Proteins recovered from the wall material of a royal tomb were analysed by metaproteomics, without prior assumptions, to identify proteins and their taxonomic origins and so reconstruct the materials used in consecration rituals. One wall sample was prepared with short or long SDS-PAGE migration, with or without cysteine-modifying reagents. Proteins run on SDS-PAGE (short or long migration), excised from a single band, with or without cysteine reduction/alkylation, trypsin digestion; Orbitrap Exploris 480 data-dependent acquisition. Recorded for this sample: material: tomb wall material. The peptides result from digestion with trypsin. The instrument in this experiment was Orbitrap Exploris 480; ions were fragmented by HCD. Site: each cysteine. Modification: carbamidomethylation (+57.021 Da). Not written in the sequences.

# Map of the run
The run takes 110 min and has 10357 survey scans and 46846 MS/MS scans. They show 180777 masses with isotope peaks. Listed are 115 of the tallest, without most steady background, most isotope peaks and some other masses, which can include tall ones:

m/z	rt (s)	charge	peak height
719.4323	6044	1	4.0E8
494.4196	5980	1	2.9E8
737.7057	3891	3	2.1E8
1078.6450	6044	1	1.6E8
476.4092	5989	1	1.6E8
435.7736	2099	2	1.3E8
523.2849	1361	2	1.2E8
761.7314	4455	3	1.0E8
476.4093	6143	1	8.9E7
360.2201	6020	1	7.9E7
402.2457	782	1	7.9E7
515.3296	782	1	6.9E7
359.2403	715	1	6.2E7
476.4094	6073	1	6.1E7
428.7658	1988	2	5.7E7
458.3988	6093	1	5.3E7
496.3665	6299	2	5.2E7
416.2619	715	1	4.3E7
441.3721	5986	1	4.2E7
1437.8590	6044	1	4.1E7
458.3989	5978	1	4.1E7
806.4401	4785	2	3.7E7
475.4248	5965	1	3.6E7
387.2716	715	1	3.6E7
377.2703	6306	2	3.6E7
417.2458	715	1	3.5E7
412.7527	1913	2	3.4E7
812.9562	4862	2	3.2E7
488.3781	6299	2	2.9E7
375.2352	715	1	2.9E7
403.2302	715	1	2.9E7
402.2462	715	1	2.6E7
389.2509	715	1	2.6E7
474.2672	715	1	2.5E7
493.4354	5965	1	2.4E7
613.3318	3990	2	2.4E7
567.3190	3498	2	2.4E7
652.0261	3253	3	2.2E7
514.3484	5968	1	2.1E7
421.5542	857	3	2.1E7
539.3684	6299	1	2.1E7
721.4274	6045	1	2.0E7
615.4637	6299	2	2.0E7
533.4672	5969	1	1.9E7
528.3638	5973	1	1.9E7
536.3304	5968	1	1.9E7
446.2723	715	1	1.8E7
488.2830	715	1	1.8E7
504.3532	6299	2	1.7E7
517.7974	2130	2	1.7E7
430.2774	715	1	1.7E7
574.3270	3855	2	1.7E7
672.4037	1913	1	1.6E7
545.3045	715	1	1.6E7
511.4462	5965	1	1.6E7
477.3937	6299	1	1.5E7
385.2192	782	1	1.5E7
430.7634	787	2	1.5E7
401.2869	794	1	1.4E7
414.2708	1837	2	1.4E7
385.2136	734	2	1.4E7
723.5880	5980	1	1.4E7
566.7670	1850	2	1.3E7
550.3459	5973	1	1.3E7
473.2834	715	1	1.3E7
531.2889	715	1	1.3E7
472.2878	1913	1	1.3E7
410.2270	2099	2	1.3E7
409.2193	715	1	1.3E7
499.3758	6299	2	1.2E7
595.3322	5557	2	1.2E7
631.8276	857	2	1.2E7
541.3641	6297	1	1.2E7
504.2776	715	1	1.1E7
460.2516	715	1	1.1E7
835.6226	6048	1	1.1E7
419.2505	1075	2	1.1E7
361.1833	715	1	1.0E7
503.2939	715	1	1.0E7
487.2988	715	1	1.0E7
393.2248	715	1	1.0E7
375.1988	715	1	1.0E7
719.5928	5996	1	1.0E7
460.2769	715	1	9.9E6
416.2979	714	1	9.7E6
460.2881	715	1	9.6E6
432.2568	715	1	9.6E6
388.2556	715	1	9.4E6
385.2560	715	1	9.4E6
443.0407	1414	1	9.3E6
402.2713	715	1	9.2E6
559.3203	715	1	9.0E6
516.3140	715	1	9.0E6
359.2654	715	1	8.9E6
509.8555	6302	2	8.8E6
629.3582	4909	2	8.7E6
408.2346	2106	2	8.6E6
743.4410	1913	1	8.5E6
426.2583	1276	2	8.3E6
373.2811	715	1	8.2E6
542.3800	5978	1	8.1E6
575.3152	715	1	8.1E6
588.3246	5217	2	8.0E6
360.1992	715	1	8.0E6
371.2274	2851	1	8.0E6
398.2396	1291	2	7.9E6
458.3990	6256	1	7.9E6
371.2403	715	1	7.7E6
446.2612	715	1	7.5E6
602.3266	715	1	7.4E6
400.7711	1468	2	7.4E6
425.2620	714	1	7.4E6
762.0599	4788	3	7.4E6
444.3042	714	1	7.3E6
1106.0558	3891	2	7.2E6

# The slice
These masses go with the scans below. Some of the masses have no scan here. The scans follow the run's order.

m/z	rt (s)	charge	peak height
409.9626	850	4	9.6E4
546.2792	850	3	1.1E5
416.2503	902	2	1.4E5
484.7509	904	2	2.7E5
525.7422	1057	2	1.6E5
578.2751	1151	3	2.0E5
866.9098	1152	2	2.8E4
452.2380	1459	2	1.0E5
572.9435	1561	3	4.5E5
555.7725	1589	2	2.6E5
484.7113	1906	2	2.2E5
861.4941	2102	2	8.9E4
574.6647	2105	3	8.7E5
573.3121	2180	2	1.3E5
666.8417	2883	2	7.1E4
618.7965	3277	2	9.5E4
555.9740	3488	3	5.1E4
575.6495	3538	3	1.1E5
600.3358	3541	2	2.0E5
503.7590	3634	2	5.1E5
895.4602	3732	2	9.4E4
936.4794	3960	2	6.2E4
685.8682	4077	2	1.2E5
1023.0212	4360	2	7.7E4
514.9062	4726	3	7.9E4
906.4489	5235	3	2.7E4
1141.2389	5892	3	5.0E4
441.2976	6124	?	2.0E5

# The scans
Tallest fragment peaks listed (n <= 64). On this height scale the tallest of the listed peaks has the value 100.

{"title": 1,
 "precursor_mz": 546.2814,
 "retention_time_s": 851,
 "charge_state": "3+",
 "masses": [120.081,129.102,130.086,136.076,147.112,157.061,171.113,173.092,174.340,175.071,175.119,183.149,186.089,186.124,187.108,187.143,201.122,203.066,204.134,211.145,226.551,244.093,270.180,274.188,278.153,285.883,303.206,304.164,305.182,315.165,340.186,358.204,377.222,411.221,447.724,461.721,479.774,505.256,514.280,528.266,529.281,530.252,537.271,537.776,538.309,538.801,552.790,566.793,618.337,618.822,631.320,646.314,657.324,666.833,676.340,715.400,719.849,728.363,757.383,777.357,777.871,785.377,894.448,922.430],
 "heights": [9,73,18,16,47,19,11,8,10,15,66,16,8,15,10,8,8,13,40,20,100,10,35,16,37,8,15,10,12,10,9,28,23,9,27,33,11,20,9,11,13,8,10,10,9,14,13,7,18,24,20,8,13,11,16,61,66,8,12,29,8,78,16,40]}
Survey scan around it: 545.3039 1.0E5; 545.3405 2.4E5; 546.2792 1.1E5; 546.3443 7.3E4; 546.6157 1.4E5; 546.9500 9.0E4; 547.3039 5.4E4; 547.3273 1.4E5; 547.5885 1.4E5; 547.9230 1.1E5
Best candidate: LREEEAGHPIEATGK
Confidence: 99%
Alternatives: none
Explained peaks: 147.112 -> y1+, 204.134 -> y2+, 305.182 -> y3+, 505.256 -> y5+, 618.337 -> y6+, 715.400 -> y7+, 358.204 -> y7++, 657.324 -> b5+, 728.363 -> b6+, 785.377 -> b7+, 922.430 -> b8+, 461.721 -> b8++, 566.793 -> b10++, 631.320 -> b11++, 666.833 -> b12++, 129.102 -> y1-H2O+, 130.086 -> y1-NH3+, 186.124 -> y2-H2O+, 187.108 -> y2-NH3+, 757.383 -> a7+, 894.448 -> a8+, 340.186 -> PIE internal, 411.221 -> PIEA internal

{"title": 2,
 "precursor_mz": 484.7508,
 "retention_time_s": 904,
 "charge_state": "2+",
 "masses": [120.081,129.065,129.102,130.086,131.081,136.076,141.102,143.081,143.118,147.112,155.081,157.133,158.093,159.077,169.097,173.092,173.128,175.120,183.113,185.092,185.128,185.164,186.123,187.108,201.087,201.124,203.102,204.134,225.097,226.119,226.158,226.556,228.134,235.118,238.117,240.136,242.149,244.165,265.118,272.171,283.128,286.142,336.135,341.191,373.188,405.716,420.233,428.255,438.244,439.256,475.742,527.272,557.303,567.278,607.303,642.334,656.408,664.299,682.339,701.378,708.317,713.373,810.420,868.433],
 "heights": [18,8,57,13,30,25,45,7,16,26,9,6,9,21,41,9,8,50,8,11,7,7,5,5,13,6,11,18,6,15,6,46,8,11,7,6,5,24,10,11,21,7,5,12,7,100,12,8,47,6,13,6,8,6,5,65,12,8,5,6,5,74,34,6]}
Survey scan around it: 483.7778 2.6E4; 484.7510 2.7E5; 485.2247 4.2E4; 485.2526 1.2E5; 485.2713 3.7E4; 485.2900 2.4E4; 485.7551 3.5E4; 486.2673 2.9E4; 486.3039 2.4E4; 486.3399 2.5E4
Best candidate: GTPAGFPHGK
Confidence: 99%
Alternatives: none
Explained peaks: 147.112 -> y1+, 204.134 -> y2+, 341.191 -> y3+, 438.244 -> y4+, 642.334 -> y6+, 713.373 -> y7+, 810.420 -> y8+, 405.716 -> y8++, 159.077 -> b2+, 129.102 -> y1-H2O+, 130.086 -> y1-NH3+, 186.123 -> y2-H2O+, 187.108 -> y2-NH3+, 420.233 -> y4-H2O+, 238.117 -> b3-H2O+, 131.081 -> a2+, 228.134 -> a3+, 475.742 -> precursor-H2O++, 129.065 -> AG internal, 141.102 -> PA-CO internal, 169.097 -> PA internal, 226.119 -> PAG internal, 235.118 -> PH internal, 373.188 -> PAGF internal, 120.081 -> imm F

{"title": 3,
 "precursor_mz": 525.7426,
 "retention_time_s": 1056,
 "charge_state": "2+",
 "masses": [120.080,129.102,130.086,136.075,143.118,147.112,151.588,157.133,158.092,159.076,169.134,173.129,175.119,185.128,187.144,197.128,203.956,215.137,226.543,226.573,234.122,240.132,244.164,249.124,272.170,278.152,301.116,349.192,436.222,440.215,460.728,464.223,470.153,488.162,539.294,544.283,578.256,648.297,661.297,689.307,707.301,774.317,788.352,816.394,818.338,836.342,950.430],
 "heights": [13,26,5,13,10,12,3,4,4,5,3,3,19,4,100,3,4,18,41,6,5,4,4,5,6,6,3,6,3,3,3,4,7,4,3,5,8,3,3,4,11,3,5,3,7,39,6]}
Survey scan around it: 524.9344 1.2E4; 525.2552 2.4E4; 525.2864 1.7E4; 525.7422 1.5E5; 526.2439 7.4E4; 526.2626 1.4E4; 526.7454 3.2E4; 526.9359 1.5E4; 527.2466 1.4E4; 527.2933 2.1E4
Best candidate: TLEENDAMK
Confidence: 99%
Alternatives: none
Explained peaks: 147.112 -> y1+, 278.152 -> y2+, 349.192 -> y3+, 464.223 -> y4+, 578.256 -> y5+, 707.301 -> y6+, 836.342 -> y7+, 215.137 -> b2+, 129.102 -> y1-H2O+, 130.086 -> y1-NH3+, 818.338 -> y7-H2O+, 197.128 -> b2-H2O+, 187.144 -> a2+, 488.162 -> EEND internal

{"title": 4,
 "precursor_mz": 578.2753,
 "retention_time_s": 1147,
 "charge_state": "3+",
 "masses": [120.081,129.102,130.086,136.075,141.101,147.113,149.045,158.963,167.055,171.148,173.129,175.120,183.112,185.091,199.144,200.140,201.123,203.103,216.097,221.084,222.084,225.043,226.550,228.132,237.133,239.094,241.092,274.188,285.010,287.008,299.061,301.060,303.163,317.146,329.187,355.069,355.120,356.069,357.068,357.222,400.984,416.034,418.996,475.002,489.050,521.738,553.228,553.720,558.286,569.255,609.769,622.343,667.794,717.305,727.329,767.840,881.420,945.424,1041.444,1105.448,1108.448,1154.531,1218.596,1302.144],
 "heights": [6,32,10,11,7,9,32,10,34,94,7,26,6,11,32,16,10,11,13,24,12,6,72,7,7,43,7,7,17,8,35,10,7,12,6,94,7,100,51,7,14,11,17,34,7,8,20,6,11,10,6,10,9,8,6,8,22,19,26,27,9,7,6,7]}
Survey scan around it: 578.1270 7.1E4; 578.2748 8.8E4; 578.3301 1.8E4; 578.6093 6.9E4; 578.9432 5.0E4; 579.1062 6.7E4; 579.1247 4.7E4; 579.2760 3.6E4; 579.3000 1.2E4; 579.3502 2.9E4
Best candidate: VVTTNICGSDQHM[+15.9949]VR
Confidence: 98%
Alternatives: none
Explained peaks: 175.120 -> y1+, 274.188 -> y2+, 558.286 -> y4+, 945.424 -> y8+, 1105.448 -> y9+, 553.228 -> y9++, 609.769 -> y10++, 717.305 -> y12++, 767.840 -> y13++, 199.144 -> b2+, 357.222 -> y3-CH4SO+, 622.343 -> y5-CH4SO+, 881.420 -> y8-CH4SO+, 1154.531 -> y10-CH4SO+, 171.148 -> a2+, 317.146 -> TTN internal

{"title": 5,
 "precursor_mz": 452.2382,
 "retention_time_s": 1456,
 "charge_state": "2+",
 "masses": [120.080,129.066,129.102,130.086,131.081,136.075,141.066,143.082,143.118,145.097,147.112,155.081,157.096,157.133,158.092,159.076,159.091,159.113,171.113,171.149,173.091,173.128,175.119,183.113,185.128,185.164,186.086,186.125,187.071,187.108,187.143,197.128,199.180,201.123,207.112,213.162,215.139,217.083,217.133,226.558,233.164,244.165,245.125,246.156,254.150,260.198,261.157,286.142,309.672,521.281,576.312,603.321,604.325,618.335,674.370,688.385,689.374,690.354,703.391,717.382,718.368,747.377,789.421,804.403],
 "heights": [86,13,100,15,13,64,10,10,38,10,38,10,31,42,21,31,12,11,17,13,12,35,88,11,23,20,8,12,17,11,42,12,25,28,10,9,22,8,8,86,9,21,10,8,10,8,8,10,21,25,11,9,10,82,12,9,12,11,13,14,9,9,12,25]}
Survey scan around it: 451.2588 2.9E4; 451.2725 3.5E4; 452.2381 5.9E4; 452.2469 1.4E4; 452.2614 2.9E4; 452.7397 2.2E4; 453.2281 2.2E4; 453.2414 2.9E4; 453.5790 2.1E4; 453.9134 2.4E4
Best candidate: VGEPFQAR
Confidence: 90%
Alternatives: none
Explained peaks: 175.119 -> y1+, 246.156 -> y2+, 521.281 -> y4+, 618.335 -> y5+, 309.672 -> y5++, 747.377 -> y6+, 804.403 -> y7+, 157.096 -> b2+, 286.142 -> b3+, 158.092 -> y1-NH3+, 129.102 -> a2+, 120.080 -> imm F

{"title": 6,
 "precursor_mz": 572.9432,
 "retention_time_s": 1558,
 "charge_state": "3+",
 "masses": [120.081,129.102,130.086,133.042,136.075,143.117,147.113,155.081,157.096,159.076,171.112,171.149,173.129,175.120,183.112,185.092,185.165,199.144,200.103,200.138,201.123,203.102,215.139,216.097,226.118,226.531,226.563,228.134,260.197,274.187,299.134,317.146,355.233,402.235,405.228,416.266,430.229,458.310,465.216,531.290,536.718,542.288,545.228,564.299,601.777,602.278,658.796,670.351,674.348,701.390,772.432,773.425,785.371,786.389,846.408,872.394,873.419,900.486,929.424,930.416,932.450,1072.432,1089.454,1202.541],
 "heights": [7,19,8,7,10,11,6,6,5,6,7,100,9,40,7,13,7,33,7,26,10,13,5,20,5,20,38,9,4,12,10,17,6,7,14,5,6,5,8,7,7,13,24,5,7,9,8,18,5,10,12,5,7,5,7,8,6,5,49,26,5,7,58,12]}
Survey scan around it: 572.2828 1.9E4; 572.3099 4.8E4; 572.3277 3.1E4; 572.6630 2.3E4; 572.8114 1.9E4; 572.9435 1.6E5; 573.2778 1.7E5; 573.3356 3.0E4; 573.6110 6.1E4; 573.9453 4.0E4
Compared with scan 4, the neutral mass is about 16.00 Da lighter. The peaks in common include that scan's b2+, y1+ and y2+. Shifted by that mass, divided by the ion's charge: scan 4's y4+ to 542.288, y8+ to 929.424, y9+ to 1089.454, y9++ to 545.228, y10++ to 601.777.
Best candidate: VVTTNICGSDQHMVR
Confidence: 75%
Alternatives: LVTSNICGSDQHMVR 20%
The evidence is split between these peptides.
Explained peaks for the first candidate: 175.120 -> y1+, 274.187 -> y2+, 405.228 -> y3+, 542.288 -> y4+, 670.351 -> y5+, 785.371 -> y6+, 872.394 -> y7+, 929.424 -> y8+, 465.216 -> y8++, 1089.454 -> y9+, 545.228 -> y9++, 1202.541 -> y10+, 601.777 -> y10++, 658.796 -> y11++, 199.144 -> b2+, 932.450 -> b9+, 1072.432 -> y9-NH3+, 536.718 -> y9-NH3++, 171.149 -> a2+, 173.129 -> VT-CO internal, 183.112 -> VT-H2O internal, 185.092 -> TT-H2O internal, 200.138 -> NI-CO internal, 201.123 -> VT internal, 203.102 -> TT internal, 216.097 -> TN internal, 228.134 -> NI internal, 299.134 -> TTN-H2O internal, 317.146 -> TTN internal, 430.229 -> TTNI internal, 133.042 -> imm C(cam), 602.278 -> y10++ M+1

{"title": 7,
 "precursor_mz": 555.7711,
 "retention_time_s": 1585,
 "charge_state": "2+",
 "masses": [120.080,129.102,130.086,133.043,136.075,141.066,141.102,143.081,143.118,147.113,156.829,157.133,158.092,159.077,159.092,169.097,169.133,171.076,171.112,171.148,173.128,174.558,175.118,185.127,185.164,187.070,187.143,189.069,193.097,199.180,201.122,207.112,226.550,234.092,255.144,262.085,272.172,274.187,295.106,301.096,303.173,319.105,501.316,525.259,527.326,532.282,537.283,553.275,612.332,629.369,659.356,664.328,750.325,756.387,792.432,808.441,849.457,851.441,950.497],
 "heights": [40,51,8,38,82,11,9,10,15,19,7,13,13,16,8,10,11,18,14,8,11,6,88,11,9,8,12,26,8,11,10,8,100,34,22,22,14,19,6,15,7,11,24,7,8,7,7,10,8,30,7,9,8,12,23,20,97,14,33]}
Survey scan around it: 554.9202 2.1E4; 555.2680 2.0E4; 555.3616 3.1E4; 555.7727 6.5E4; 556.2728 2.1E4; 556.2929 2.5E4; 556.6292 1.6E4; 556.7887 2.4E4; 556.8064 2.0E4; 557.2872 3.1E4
Best candidate: CTGYQNIVR
Confidence: 99%
Alternatives: none
Explained peaks: 175.118 -> y1+, 274.187 -> y2+, 501.316 -> y4+, 629.369 -> y5+, 792.432 -> y6+, 849.457 -> y7+, 950.497 -> y8+, 262.085 -> b2+, 319.105 -> b3+, 158.092 -> y1-NH3+, 301.096 -> b3-H2O+, 133.043 -> a1+, 234.092 -> a2+, 141.066 -> TG-H2O internal, 159.077 -> TG internal, 136.075 -> imm Y

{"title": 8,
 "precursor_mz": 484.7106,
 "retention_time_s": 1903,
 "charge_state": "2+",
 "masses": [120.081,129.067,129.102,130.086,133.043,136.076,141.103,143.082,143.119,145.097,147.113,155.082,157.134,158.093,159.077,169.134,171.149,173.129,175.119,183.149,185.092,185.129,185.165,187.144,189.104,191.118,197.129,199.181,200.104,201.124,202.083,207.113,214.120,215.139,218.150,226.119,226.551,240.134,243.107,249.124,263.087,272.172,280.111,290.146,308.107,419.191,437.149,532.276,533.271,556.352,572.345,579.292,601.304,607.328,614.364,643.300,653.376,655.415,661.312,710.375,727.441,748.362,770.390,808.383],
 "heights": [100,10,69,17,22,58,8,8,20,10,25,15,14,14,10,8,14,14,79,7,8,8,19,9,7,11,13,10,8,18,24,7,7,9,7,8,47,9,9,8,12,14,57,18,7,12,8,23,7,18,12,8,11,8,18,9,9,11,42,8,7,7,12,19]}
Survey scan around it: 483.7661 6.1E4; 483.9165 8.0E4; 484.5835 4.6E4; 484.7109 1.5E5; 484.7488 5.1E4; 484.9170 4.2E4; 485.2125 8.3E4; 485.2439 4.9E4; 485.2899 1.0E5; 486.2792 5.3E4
Best candidate: CFEIEDR
Confidence: 99%
Alternatives: none
Explained peaks: 175.119 -> y1+, 290.146 -> y2+, 419.191 -> y3+, 532.276 -> y4+, 661.312 -> y5+, 808.383 -> y6+, 308.107 -> b2+, 437.149 -> b3+, 158.093 -> y1-NH3+, 643.300 -> y5-H2O+, 133.043 -> a1+, 280.111 -> a2+, 120.081 -> imm F

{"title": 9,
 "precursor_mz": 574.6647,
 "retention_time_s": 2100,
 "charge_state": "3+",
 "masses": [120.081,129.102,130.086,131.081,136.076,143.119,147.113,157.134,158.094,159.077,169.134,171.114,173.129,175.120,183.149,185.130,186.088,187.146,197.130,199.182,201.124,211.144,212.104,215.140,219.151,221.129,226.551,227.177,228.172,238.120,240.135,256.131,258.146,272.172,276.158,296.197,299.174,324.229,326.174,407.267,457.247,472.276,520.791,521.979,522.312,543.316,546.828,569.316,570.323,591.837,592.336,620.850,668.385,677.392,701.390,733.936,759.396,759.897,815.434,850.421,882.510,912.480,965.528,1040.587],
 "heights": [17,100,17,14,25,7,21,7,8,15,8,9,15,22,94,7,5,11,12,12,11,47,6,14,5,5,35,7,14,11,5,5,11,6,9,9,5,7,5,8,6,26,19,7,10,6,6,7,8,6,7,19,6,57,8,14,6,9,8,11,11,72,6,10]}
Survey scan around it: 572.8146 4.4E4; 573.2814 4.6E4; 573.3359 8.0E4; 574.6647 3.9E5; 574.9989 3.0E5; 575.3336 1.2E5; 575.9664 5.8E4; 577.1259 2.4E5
Best candidate: GTPIITVKPNSAAPVEK
Confidence: 99%
Alternatives: none
Explained peaks: 147.113 -> y1+, 276.158 -> y2+, 472.276 -> y4+, 543.316 -> y5+, 701.390 -> y7+, 815.434 -> y8+, 912.480 -> y9+, 1040.587 -> y10+, 520.791 -> y10++, 570.323 -> y11++, 620.850 -> y12++, 677.392 -> y13++, 733.936 -> y14++, 521.979 -> y15+++, 159.077 -> b2+, 256.131 -> b3+, 129.102 -> y1-H2O+, 130.086 -> y1-NH3+, 258.146 -> y2-H2O+, 668.385 -> y13-H2O++, 238.120 -> b3-H2O+, 131.081 -> a2+, 240.135 -> AAP internal, 324.229 -> PII internal, 326.174 -> PVE internal, 522.312 -> y15+++ M+1

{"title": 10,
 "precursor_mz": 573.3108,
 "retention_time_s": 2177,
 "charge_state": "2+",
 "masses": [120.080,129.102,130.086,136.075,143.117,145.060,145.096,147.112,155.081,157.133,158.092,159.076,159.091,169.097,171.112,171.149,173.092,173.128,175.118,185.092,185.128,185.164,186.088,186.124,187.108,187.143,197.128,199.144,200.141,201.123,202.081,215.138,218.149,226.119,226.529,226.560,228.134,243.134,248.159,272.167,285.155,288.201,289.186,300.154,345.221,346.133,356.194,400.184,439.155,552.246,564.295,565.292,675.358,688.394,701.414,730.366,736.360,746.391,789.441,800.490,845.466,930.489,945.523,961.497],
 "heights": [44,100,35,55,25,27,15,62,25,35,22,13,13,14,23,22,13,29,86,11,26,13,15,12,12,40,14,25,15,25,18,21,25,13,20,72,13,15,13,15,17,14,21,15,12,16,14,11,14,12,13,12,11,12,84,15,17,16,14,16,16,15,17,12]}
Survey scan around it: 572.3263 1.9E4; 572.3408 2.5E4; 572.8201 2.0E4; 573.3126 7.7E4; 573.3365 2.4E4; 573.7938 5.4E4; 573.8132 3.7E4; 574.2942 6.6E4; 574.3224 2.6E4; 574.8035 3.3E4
Best candidate: SGSNVGLELAAK
Confidence: 99%
Alternatives: none
Explained peaks: 147.112 -> y1+, 218.149 -> y2+, 289.186 -> y3+, 701.414 -> y7+, 800.490 -> y8+, 145.060 -> b2+, 346.133 -> b4+, 129.102 -> y1-H2O+, 130.086 -> y1-NH3+, 201.123 -> y2-NH3+, 564.295 -> precursor-H2O++, 300.154 -> GLE internal

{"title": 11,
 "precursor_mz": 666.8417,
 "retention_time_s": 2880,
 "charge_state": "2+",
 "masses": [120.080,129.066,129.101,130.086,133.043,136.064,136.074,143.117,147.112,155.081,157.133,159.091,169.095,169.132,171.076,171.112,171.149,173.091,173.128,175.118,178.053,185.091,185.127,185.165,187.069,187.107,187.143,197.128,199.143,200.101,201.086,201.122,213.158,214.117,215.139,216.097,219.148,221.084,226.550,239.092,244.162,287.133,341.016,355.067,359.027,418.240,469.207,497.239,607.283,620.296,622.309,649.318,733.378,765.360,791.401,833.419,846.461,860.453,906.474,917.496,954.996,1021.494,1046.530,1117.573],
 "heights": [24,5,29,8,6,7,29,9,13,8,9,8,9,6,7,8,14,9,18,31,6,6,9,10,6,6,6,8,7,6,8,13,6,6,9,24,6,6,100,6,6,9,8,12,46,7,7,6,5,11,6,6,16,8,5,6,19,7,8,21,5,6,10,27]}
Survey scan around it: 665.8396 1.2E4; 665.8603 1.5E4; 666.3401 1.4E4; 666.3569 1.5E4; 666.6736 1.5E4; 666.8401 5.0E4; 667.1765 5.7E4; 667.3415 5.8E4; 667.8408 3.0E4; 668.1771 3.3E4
Best candidate: SQAEALLSDATAR
Confidence: 99%
Alternatives: none
Explained peaks: 175.118 -> y1+, 418.240 -> y4+, 620.296 -> y6+, 733.378 -> y7+, 846.461 -> y8+, 917.496 -> y9+, 1046.530 -> y10+, 1117.573 -> y11+, 216.097 -> b2+, 287.133 -> b3+, 469.207 -> b5-H2O+

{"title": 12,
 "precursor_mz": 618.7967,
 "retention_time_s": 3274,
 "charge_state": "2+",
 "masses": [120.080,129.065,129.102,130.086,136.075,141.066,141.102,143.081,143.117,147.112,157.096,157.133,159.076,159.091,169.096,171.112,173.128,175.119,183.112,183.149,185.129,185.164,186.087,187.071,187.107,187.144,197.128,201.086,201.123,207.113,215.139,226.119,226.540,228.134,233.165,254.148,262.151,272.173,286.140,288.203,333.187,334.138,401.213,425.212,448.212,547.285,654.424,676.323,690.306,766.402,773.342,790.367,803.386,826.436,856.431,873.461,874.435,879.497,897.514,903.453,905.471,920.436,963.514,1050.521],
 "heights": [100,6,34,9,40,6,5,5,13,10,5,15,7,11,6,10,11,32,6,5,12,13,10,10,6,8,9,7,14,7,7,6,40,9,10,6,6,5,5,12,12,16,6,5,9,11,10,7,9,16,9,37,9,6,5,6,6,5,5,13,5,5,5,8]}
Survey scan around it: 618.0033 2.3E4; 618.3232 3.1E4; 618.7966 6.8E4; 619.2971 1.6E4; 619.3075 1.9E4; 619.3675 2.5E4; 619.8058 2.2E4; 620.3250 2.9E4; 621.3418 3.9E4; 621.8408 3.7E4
Best candidate: ADFLNEVDASR
Confidence: 99%
Alternatives: none
Explained peaks: 175.119 -> y1+, 262.151 -> y2+, 333.187 -> y3+, 448.212 -> y4+, 547.285 -> y5+, 676.323 -> y6+, 790.367 -> y7+, 903.453 -> y8+, 1050.521 -> y9+, 187.071 -> b2+, 334.138 -> b3+, 690.306 -> b6+, 773.342 -> y7-NH3+, 159.076 -> a2+, 286.140 -> VDA internal, 120.080 -> imm F

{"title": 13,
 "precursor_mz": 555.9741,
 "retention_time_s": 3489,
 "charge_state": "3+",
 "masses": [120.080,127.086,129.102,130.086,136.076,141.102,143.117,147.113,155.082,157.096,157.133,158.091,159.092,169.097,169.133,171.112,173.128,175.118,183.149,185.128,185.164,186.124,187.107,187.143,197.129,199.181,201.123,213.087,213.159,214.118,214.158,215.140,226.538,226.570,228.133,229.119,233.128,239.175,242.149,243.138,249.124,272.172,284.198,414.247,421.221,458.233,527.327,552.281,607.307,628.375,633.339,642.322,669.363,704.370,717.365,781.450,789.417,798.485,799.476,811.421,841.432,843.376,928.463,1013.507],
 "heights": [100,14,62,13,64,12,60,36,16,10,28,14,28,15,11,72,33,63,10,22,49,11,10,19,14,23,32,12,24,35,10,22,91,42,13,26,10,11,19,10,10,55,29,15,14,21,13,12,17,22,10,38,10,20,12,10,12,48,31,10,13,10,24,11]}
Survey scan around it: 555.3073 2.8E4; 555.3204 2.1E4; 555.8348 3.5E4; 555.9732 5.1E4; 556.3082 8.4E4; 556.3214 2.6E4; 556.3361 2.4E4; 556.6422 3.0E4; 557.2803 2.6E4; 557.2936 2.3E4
Best candidate: VALVAGGGLSHFVGEPR
Confidence: 99%
Alternatives: none
Explained peaks: 175.118 -> y1+, 272.172 -> y2+, 458.233 -> y4+, 704.370 -> y6+, 841.432 -> y7+, 421.221 -> y7++, 928.463 -> y8+, 642.322 -> y13++, 171.112 -> b2+, 284.198 -> b3+, 158.091 -> y1-NH3+, 143.117 -> a2+, 228.133 -> VAG internal, 120.080 -> imm F

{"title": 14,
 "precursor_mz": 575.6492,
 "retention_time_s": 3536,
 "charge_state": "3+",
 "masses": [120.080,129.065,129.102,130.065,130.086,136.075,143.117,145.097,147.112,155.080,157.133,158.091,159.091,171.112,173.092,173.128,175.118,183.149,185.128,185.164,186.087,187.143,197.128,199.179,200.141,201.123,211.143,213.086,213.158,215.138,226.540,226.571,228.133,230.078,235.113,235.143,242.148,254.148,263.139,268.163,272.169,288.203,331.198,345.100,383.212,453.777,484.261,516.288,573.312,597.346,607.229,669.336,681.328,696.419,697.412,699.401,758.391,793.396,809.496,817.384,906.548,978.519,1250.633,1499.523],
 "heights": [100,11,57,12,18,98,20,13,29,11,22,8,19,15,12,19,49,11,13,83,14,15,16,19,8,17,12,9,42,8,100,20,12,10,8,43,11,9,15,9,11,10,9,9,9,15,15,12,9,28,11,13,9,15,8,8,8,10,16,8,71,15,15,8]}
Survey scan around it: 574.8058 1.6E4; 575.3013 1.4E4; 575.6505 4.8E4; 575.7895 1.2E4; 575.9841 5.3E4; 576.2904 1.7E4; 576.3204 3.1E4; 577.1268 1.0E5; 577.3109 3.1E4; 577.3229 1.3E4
Best candidate: IVYVDNDPLVLTHAR
Confidence: 99%
Alternatives: none
Explained peaks: 175.118 -> y1+, 383.212 -> y3+, 484.261 -> y4+, 597.346 -> y5+, 696.419 -> y6+, 809.496 -> y7+, 906.548 -> y8+, 453.777 -> y8++, 1250.633 -> y11+, 213.158 -> b2+, 158.091 -> y1-NH3+, 185.164 -> a2+, 345.100 -> DND internal, 136.075 -> imm Y

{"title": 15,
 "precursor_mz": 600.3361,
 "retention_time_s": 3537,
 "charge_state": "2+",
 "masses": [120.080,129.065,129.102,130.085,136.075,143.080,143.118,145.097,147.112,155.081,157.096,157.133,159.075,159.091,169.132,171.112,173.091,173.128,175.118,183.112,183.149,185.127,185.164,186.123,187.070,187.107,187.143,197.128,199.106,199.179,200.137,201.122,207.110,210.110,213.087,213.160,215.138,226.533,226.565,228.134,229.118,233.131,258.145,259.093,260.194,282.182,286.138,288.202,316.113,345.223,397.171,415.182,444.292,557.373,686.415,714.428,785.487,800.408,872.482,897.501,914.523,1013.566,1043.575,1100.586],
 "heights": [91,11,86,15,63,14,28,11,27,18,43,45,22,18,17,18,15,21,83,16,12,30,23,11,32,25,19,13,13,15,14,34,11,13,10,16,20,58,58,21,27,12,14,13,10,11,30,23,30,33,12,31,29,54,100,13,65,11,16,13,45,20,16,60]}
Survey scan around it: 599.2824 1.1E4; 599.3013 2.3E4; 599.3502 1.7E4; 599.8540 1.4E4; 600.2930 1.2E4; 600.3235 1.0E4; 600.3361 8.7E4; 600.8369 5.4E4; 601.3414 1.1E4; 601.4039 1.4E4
Best candidate: VGEEVEIVGIR
Confidence: 99%
Alternatives: none
Explained peaks: 175.118 -> y1+, 288.202 -> y2+, 345.223 -> y3+, 444.292 -> y4+, 557.373 -> y5+, 686.415 -> y6+, 785.487 -> y7+, 914.523 -> y8+, 1043.575 -> y9+, 1100.586 -> y10+, 157.096 -> b2+, 286.138 -> b3+, 415.182 -> b4+, 897.501 -> y8-NH3+, 397.171 -> b4-H2O+, 129.102 -> a2+, 258.145 -> a3+, 143.118 -> GI-CO internal, 159.075 -> GE-CO internal, 171.112 -> GI internal, 185.164 -> IV-CO internal, 187.070 -> GE internal, 201.122 -> EV-CO internal, 213.160 -> IV internal, 229.118 -> EV internal, 259.093 -> EE internal, 316.113 -> GEE internal

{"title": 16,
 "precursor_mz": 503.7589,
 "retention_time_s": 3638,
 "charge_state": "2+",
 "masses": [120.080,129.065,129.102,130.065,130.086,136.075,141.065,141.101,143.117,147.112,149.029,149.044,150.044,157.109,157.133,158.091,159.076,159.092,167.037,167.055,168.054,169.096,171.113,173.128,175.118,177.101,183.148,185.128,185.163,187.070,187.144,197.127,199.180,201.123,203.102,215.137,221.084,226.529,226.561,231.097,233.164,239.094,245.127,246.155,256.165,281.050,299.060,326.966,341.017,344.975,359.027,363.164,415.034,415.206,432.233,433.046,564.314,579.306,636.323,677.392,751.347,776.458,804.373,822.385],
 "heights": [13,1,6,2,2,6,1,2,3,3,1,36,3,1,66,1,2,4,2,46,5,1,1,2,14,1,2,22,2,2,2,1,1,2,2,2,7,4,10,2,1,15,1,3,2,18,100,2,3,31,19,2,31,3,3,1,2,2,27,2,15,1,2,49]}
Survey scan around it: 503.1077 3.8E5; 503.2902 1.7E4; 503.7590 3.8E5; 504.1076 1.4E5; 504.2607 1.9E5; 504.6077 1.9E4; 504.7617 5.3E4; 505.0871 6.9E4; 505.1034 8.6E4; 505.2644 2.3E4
Best candidate: AIADGFWAR
Confidence: 99%
Alternatives: none
Explained peaks: 175.118 -> y1+, 246.155 -> y2+, 432.233 -> y3+, 579.306 -> y4+, 636.323 -> y5+, 751.347 -> y6+, 822.385 -> y7+, 185.128 -> b2+, 256.165 -> b3+, 157.109 -> y1-H2O+, 158.091 -> y1-NH3+, 415.206 -> y3-NH3+, 804.373 -> y7-H2O+, 157.133 -> a2+, 120.080 -> imm F, 159.092 -> imm W

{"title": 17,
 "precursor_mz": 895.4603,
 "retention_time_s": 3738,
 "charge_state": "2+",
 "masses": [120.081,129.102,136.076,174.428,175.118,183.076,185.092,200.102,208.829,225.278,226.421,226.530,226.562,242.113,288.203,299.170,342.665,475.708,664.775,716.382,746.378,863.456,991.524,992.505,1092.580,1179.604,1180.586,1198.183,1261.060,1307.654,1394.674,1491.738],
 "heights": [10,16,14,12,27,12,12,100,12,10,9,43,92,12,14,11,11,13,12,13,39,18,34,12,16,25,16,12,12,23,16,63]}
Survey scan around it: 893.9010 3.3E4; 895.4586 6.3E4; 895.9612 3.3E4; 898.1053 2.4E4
Best candidate: AQVPSGASTGAFEAVELR
Confidence: 99%
Alternatives: none
Explained peaks: 175.118 -> y1+, 288.203 -> y2+, 716.382 -> y6+, 863.456 -> y7+, 991.524 -> y9+, 1092.580 -> y10+, 1179.604 -> y11+, 1307.654 -> y13+, 1394.674 -> y14+, 1491.738 -> y15+, 746.378 -> y15++, 200.102 -> b2+, 299.170 -> b3+, 183.076 -> b2-NH3+, 185.092 -> PS internal, 242.113 -> PSG internal, 120.081 -> imm F

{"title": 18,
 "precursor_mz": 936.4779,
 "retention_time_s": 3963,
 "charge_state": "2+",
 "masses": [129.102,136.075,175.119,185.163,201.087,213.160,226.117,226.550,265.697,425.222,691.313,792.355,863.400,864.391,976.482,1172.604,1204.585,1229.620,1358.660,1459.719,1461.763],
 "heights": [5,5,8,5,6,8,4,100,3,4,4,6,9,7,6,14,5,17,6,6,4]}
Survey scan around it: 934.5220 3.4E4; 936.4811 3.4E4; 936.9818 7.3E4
Best candidate: VLAETEGPVIATSDWQR
Confidence: 99%
Alternatives: none
Explained peaks: 175.119 -> y1+, 691.313 -> y5+, 792.355 -> y6+, 863.400 -> y7+, 976.482 -> y8+, 1172.604 -> y10+, 1229.620 -> y11+, 1358.660 -> y12+, 1459.719 -> y13+, 213.160 -> b2+, 185.163 -> a2+

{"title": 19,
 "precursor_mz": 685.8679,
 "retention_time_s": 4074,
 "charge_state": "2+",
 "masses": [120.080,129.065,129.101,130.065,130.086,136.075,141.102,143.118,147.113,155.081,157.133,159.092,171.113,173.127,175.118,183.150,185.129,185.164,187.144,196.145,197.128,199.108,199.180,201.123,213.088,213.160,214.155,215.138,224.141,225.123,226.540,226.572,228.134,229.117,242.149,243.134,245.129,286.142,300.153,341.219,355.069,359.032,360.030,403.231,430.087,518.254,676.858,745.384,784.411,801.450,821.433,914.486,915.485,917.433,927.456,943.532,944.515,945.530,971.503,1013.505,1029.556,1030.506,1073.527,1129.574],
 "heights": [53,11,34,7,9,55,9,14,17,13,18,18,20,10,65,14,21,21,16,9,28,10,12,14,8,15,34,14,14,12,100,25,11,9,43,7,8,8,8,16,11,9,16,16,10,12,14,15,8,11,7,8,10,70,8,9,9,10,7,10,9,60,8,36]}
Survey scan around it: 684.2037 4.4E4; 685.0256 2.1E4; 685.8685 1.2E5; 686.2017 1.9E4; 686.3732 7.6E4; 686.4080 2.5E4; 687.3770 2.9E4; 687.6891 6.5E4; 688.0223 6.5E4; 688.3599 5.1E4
Best candidate: QLVLGDNLDLDR
Confidence: 99%
Alternatives: none
Explained peaks: 175.118 -> y1+, 403.231 -> y3+, 518.254 -> y4+, 745.384 -> y6+, 917.433 -> y8+, 1030.506 -> y9+, 1129.574 -> y10+, 242.149 -> b2+, 341.219 -> b3+, 1013.505 -> y9-NH3+, 224.141 -> b2-H2O+, 225.123 -> b2-NH3+, 214.155 -> a2+, 676.858 -> precursor-H2O++

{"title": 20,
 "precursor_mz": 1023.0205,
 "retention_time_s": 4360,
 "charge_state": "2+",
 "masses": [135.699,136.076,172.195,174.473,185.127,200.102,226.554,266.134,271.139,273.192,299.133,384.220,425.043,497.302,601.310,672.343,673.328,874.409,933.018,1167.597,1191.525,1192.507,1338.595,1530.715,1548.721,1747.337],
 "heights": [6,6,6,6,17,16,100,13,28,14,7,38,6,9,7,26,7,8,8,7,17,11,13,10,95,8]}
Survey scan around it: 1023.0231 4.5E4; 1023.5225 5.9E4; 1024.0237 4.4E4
Best candidate: AAAGIIAQEVAGDVRMTDTR
Confidence: 60%
Alternatives: none
Explained peaks: 1548.721 -> y14+, 271.139 -> b4+, 384.220 -> b5+, 497.302 -> b6+, 1167.597 -> b13+, 1530.715 -> y14-H2O+, 200.102 -> AAG internal

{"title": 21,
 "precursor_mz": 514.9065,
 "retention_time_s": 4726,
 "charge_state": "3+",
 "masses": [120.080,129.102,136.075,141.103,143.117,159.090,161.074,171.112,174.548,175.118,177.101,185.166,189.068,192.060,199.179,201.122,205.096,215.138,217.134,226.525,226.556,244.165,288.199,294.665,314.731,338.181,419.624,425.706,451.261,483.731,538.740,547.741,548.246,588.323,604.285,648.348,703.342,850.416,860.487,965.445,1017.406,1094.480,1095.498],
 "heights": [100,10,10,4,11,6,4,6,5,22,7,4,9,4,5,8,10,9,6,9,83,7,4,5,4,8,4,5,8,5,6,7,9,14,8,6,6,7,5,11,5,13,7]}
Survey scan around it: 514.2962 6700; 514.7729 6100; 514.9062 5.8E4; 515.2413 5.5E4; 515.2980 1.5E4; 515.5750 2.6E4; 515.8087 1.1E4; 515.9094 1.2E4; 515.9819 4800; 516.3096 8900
Best candidate: FGMLEDFDHLYR
Confidence: 99%
Alternatives: none
Explained peaks: 175.118 -> y1+, 338.181 -> y2+, 451.261 -> y3+, 588.323 -> y4+, 294.665 -> y4++, 703.342 -> y5+, 850.416 -> y6+, 425.706 -> y6++, 965.445 -> y7+, 1094.480 -> y8+, 547.741 -> y8++, 604.285 -> y9++, 205.096 -> b2+, 538.740 -> y8-H2O++, 177.101 -> a2+, 161.074 -> GM-CO internal, 189.068 -> GM internal, 120.080 -> imm F, 136.075 -> imm Y, 548.246 -> y8++ M+1

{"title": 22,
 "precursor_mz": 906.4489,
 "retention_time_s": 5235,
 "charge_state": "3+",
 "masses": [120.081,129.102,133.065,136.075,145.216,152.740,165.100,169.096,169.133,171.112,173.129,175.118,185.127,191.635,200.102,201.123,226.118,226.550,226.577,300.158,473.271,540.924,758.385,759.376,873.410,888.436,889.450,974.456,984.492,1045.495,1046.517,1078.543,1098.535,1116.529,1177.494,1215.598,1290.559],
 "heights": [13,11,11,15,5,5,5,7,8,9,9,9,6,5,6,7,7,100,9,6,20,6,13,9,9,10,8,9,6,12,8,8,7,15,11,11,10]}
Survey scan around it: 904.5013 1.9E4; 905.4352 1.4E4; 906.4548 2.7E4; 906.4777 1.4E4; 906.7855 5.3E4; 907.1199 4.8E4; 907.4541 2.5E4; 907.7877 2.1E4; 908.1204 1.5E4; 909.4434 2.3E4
Best candidate: NMITGAAQM[+15.9949]DGAILVVAATDGPMPQTK
Confidence: 50%
Alternatives: NM[+15.9949]ITGAAQMDGAILVVAATDGPMPQTK 40%
The site of the modification is ambiguous.
Explained peaks for the first candidate: 473.271 -> y4+, 758.385 -> y7+, 873.410 -> y8+, 974.456 -> y9+, 1045.495 -> y10+, 1116.529 -> y11+, 1215.598 -> y12+, 1177.494 -> b12+, 129.102 -> y1-H2O+, 200.102 -> GAA internal

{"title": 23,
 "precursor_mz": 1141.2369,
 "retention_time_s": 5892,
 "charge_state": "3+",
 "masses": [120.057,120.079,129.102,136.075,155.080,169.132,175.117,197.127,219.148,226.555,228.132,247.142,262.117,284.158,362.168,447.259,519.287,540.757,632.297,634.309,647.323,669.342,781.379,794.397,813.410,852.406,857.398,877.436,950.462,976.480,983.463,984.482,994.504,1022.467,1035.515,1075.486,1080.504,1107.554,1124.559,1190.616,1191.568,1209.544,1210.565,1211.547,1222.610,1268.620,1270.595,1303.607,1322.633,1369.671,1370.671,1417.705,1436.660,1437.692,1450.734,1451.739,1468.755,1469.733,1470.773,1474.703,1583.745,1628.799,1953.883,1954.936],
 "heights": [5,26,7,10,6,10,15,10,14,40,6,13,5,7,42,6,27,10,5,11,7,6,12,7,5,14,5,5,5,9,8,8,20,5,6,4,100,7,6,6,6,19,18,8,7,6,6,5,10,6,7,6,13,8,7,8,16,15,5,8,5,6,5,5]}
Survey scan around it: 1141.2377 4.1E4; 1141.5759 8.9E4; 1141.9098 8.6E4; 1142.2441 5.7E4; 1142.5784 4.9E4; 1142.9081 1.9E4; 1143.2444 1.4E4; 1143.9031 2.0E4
Best candidate: FVDLPGVQQHFTVPVSSFNLEPMAFDGSSIR
Confidence: 99%
Alternatives: none
Explained peaks: 175.117 -> y1+, 519.287 -> y5+, 634.309 -> y6+, 781.379 -> y7+, 852.406 -> y8+, 983.463 -> y9+, 1080.504 -> y10+, 540.757 -> y10++, 1209.544 -> y11+, 1322.633 -> y12+, 1436.660 -> y13+, 1583.745 -> y14+, 247.142 -> b2+, 362.168 -> b3+, 1268.620 -> b11+, 1369.671 -> b12+, 1468.755 -> b13+, 1210.565 -> y22-H2O++, 1628.799 -> y30-H2O++, 1450.734 -> b13-H2O+, 1451.739 -> b13-NH3+, 984.482 -> b18-H2O++, 219.148 -> a2+, 155.080 -> PG internal, 169.132 -> VP-CO internal, 197.127 -> VP internal, 228.132 -> VQ internal, 262.117 -> FN internal, 284.158 -> PVS internal, 632.297 -> PVSSFN internal, 647.323 -> PGVQQH internal, 120.079 -> imm F, 1370.671 -> b12+ M+1

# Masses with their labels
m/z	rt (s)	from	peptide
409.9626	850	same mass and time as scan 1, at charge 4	LREEEAGHPIEATGK
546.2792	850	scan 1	LREEEAGHPIEATGK
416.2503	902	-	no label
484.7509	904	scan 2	GTPAGFPHGK
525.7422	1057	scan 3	TLEENDAMK
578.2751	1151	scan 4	VVTTNICGSDQHM[+15.9949]VR
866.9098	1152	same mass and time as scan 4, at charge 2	VVTTNICGSDQHM[+15.9949]VR
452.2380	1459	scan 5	VGEPFQAR
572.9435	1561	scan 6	VVTTNICGSDQHMVR (uncertain)
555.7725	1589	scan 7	CTGYQNIVR
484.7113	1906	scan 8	CFEIEDR
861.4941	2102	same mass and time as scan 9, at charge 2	GTPIITVKPNSAAPVEK
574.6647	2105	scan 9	GTPIITVKPNSAAPVEK
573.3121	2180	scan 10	SGSNVGLELAAK
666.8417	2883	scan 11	SQAEALLSDATAR
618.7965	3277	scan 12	ADFLNEVDASR
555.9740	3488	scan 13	VALVAGGGLSHFVGEPR
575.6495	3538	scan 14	IVYVDNDPLVLTHAR
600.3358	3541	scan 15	VGEEVEIVGIR
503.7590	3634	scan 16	AIADGFWAR
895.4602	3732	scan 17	AQVPSGASTGAFEAVELR
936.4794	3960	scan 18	VLAETEGPVIATSDWQR
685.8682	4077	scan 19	QLVLGDNLDLDR
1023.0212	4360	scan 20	AAAGIIAQEVAGDVRMTDTR (uncertain)
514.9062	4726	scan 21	FGMLEDFDHLYR
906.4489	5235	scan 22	NMITGAAQM[+15.9949]DGAILVVAATDGPMPQTK (site uncertain)
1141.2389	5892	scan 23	FVDLPGVQQHFTVPVSSFNLEPMAFDGSSIR
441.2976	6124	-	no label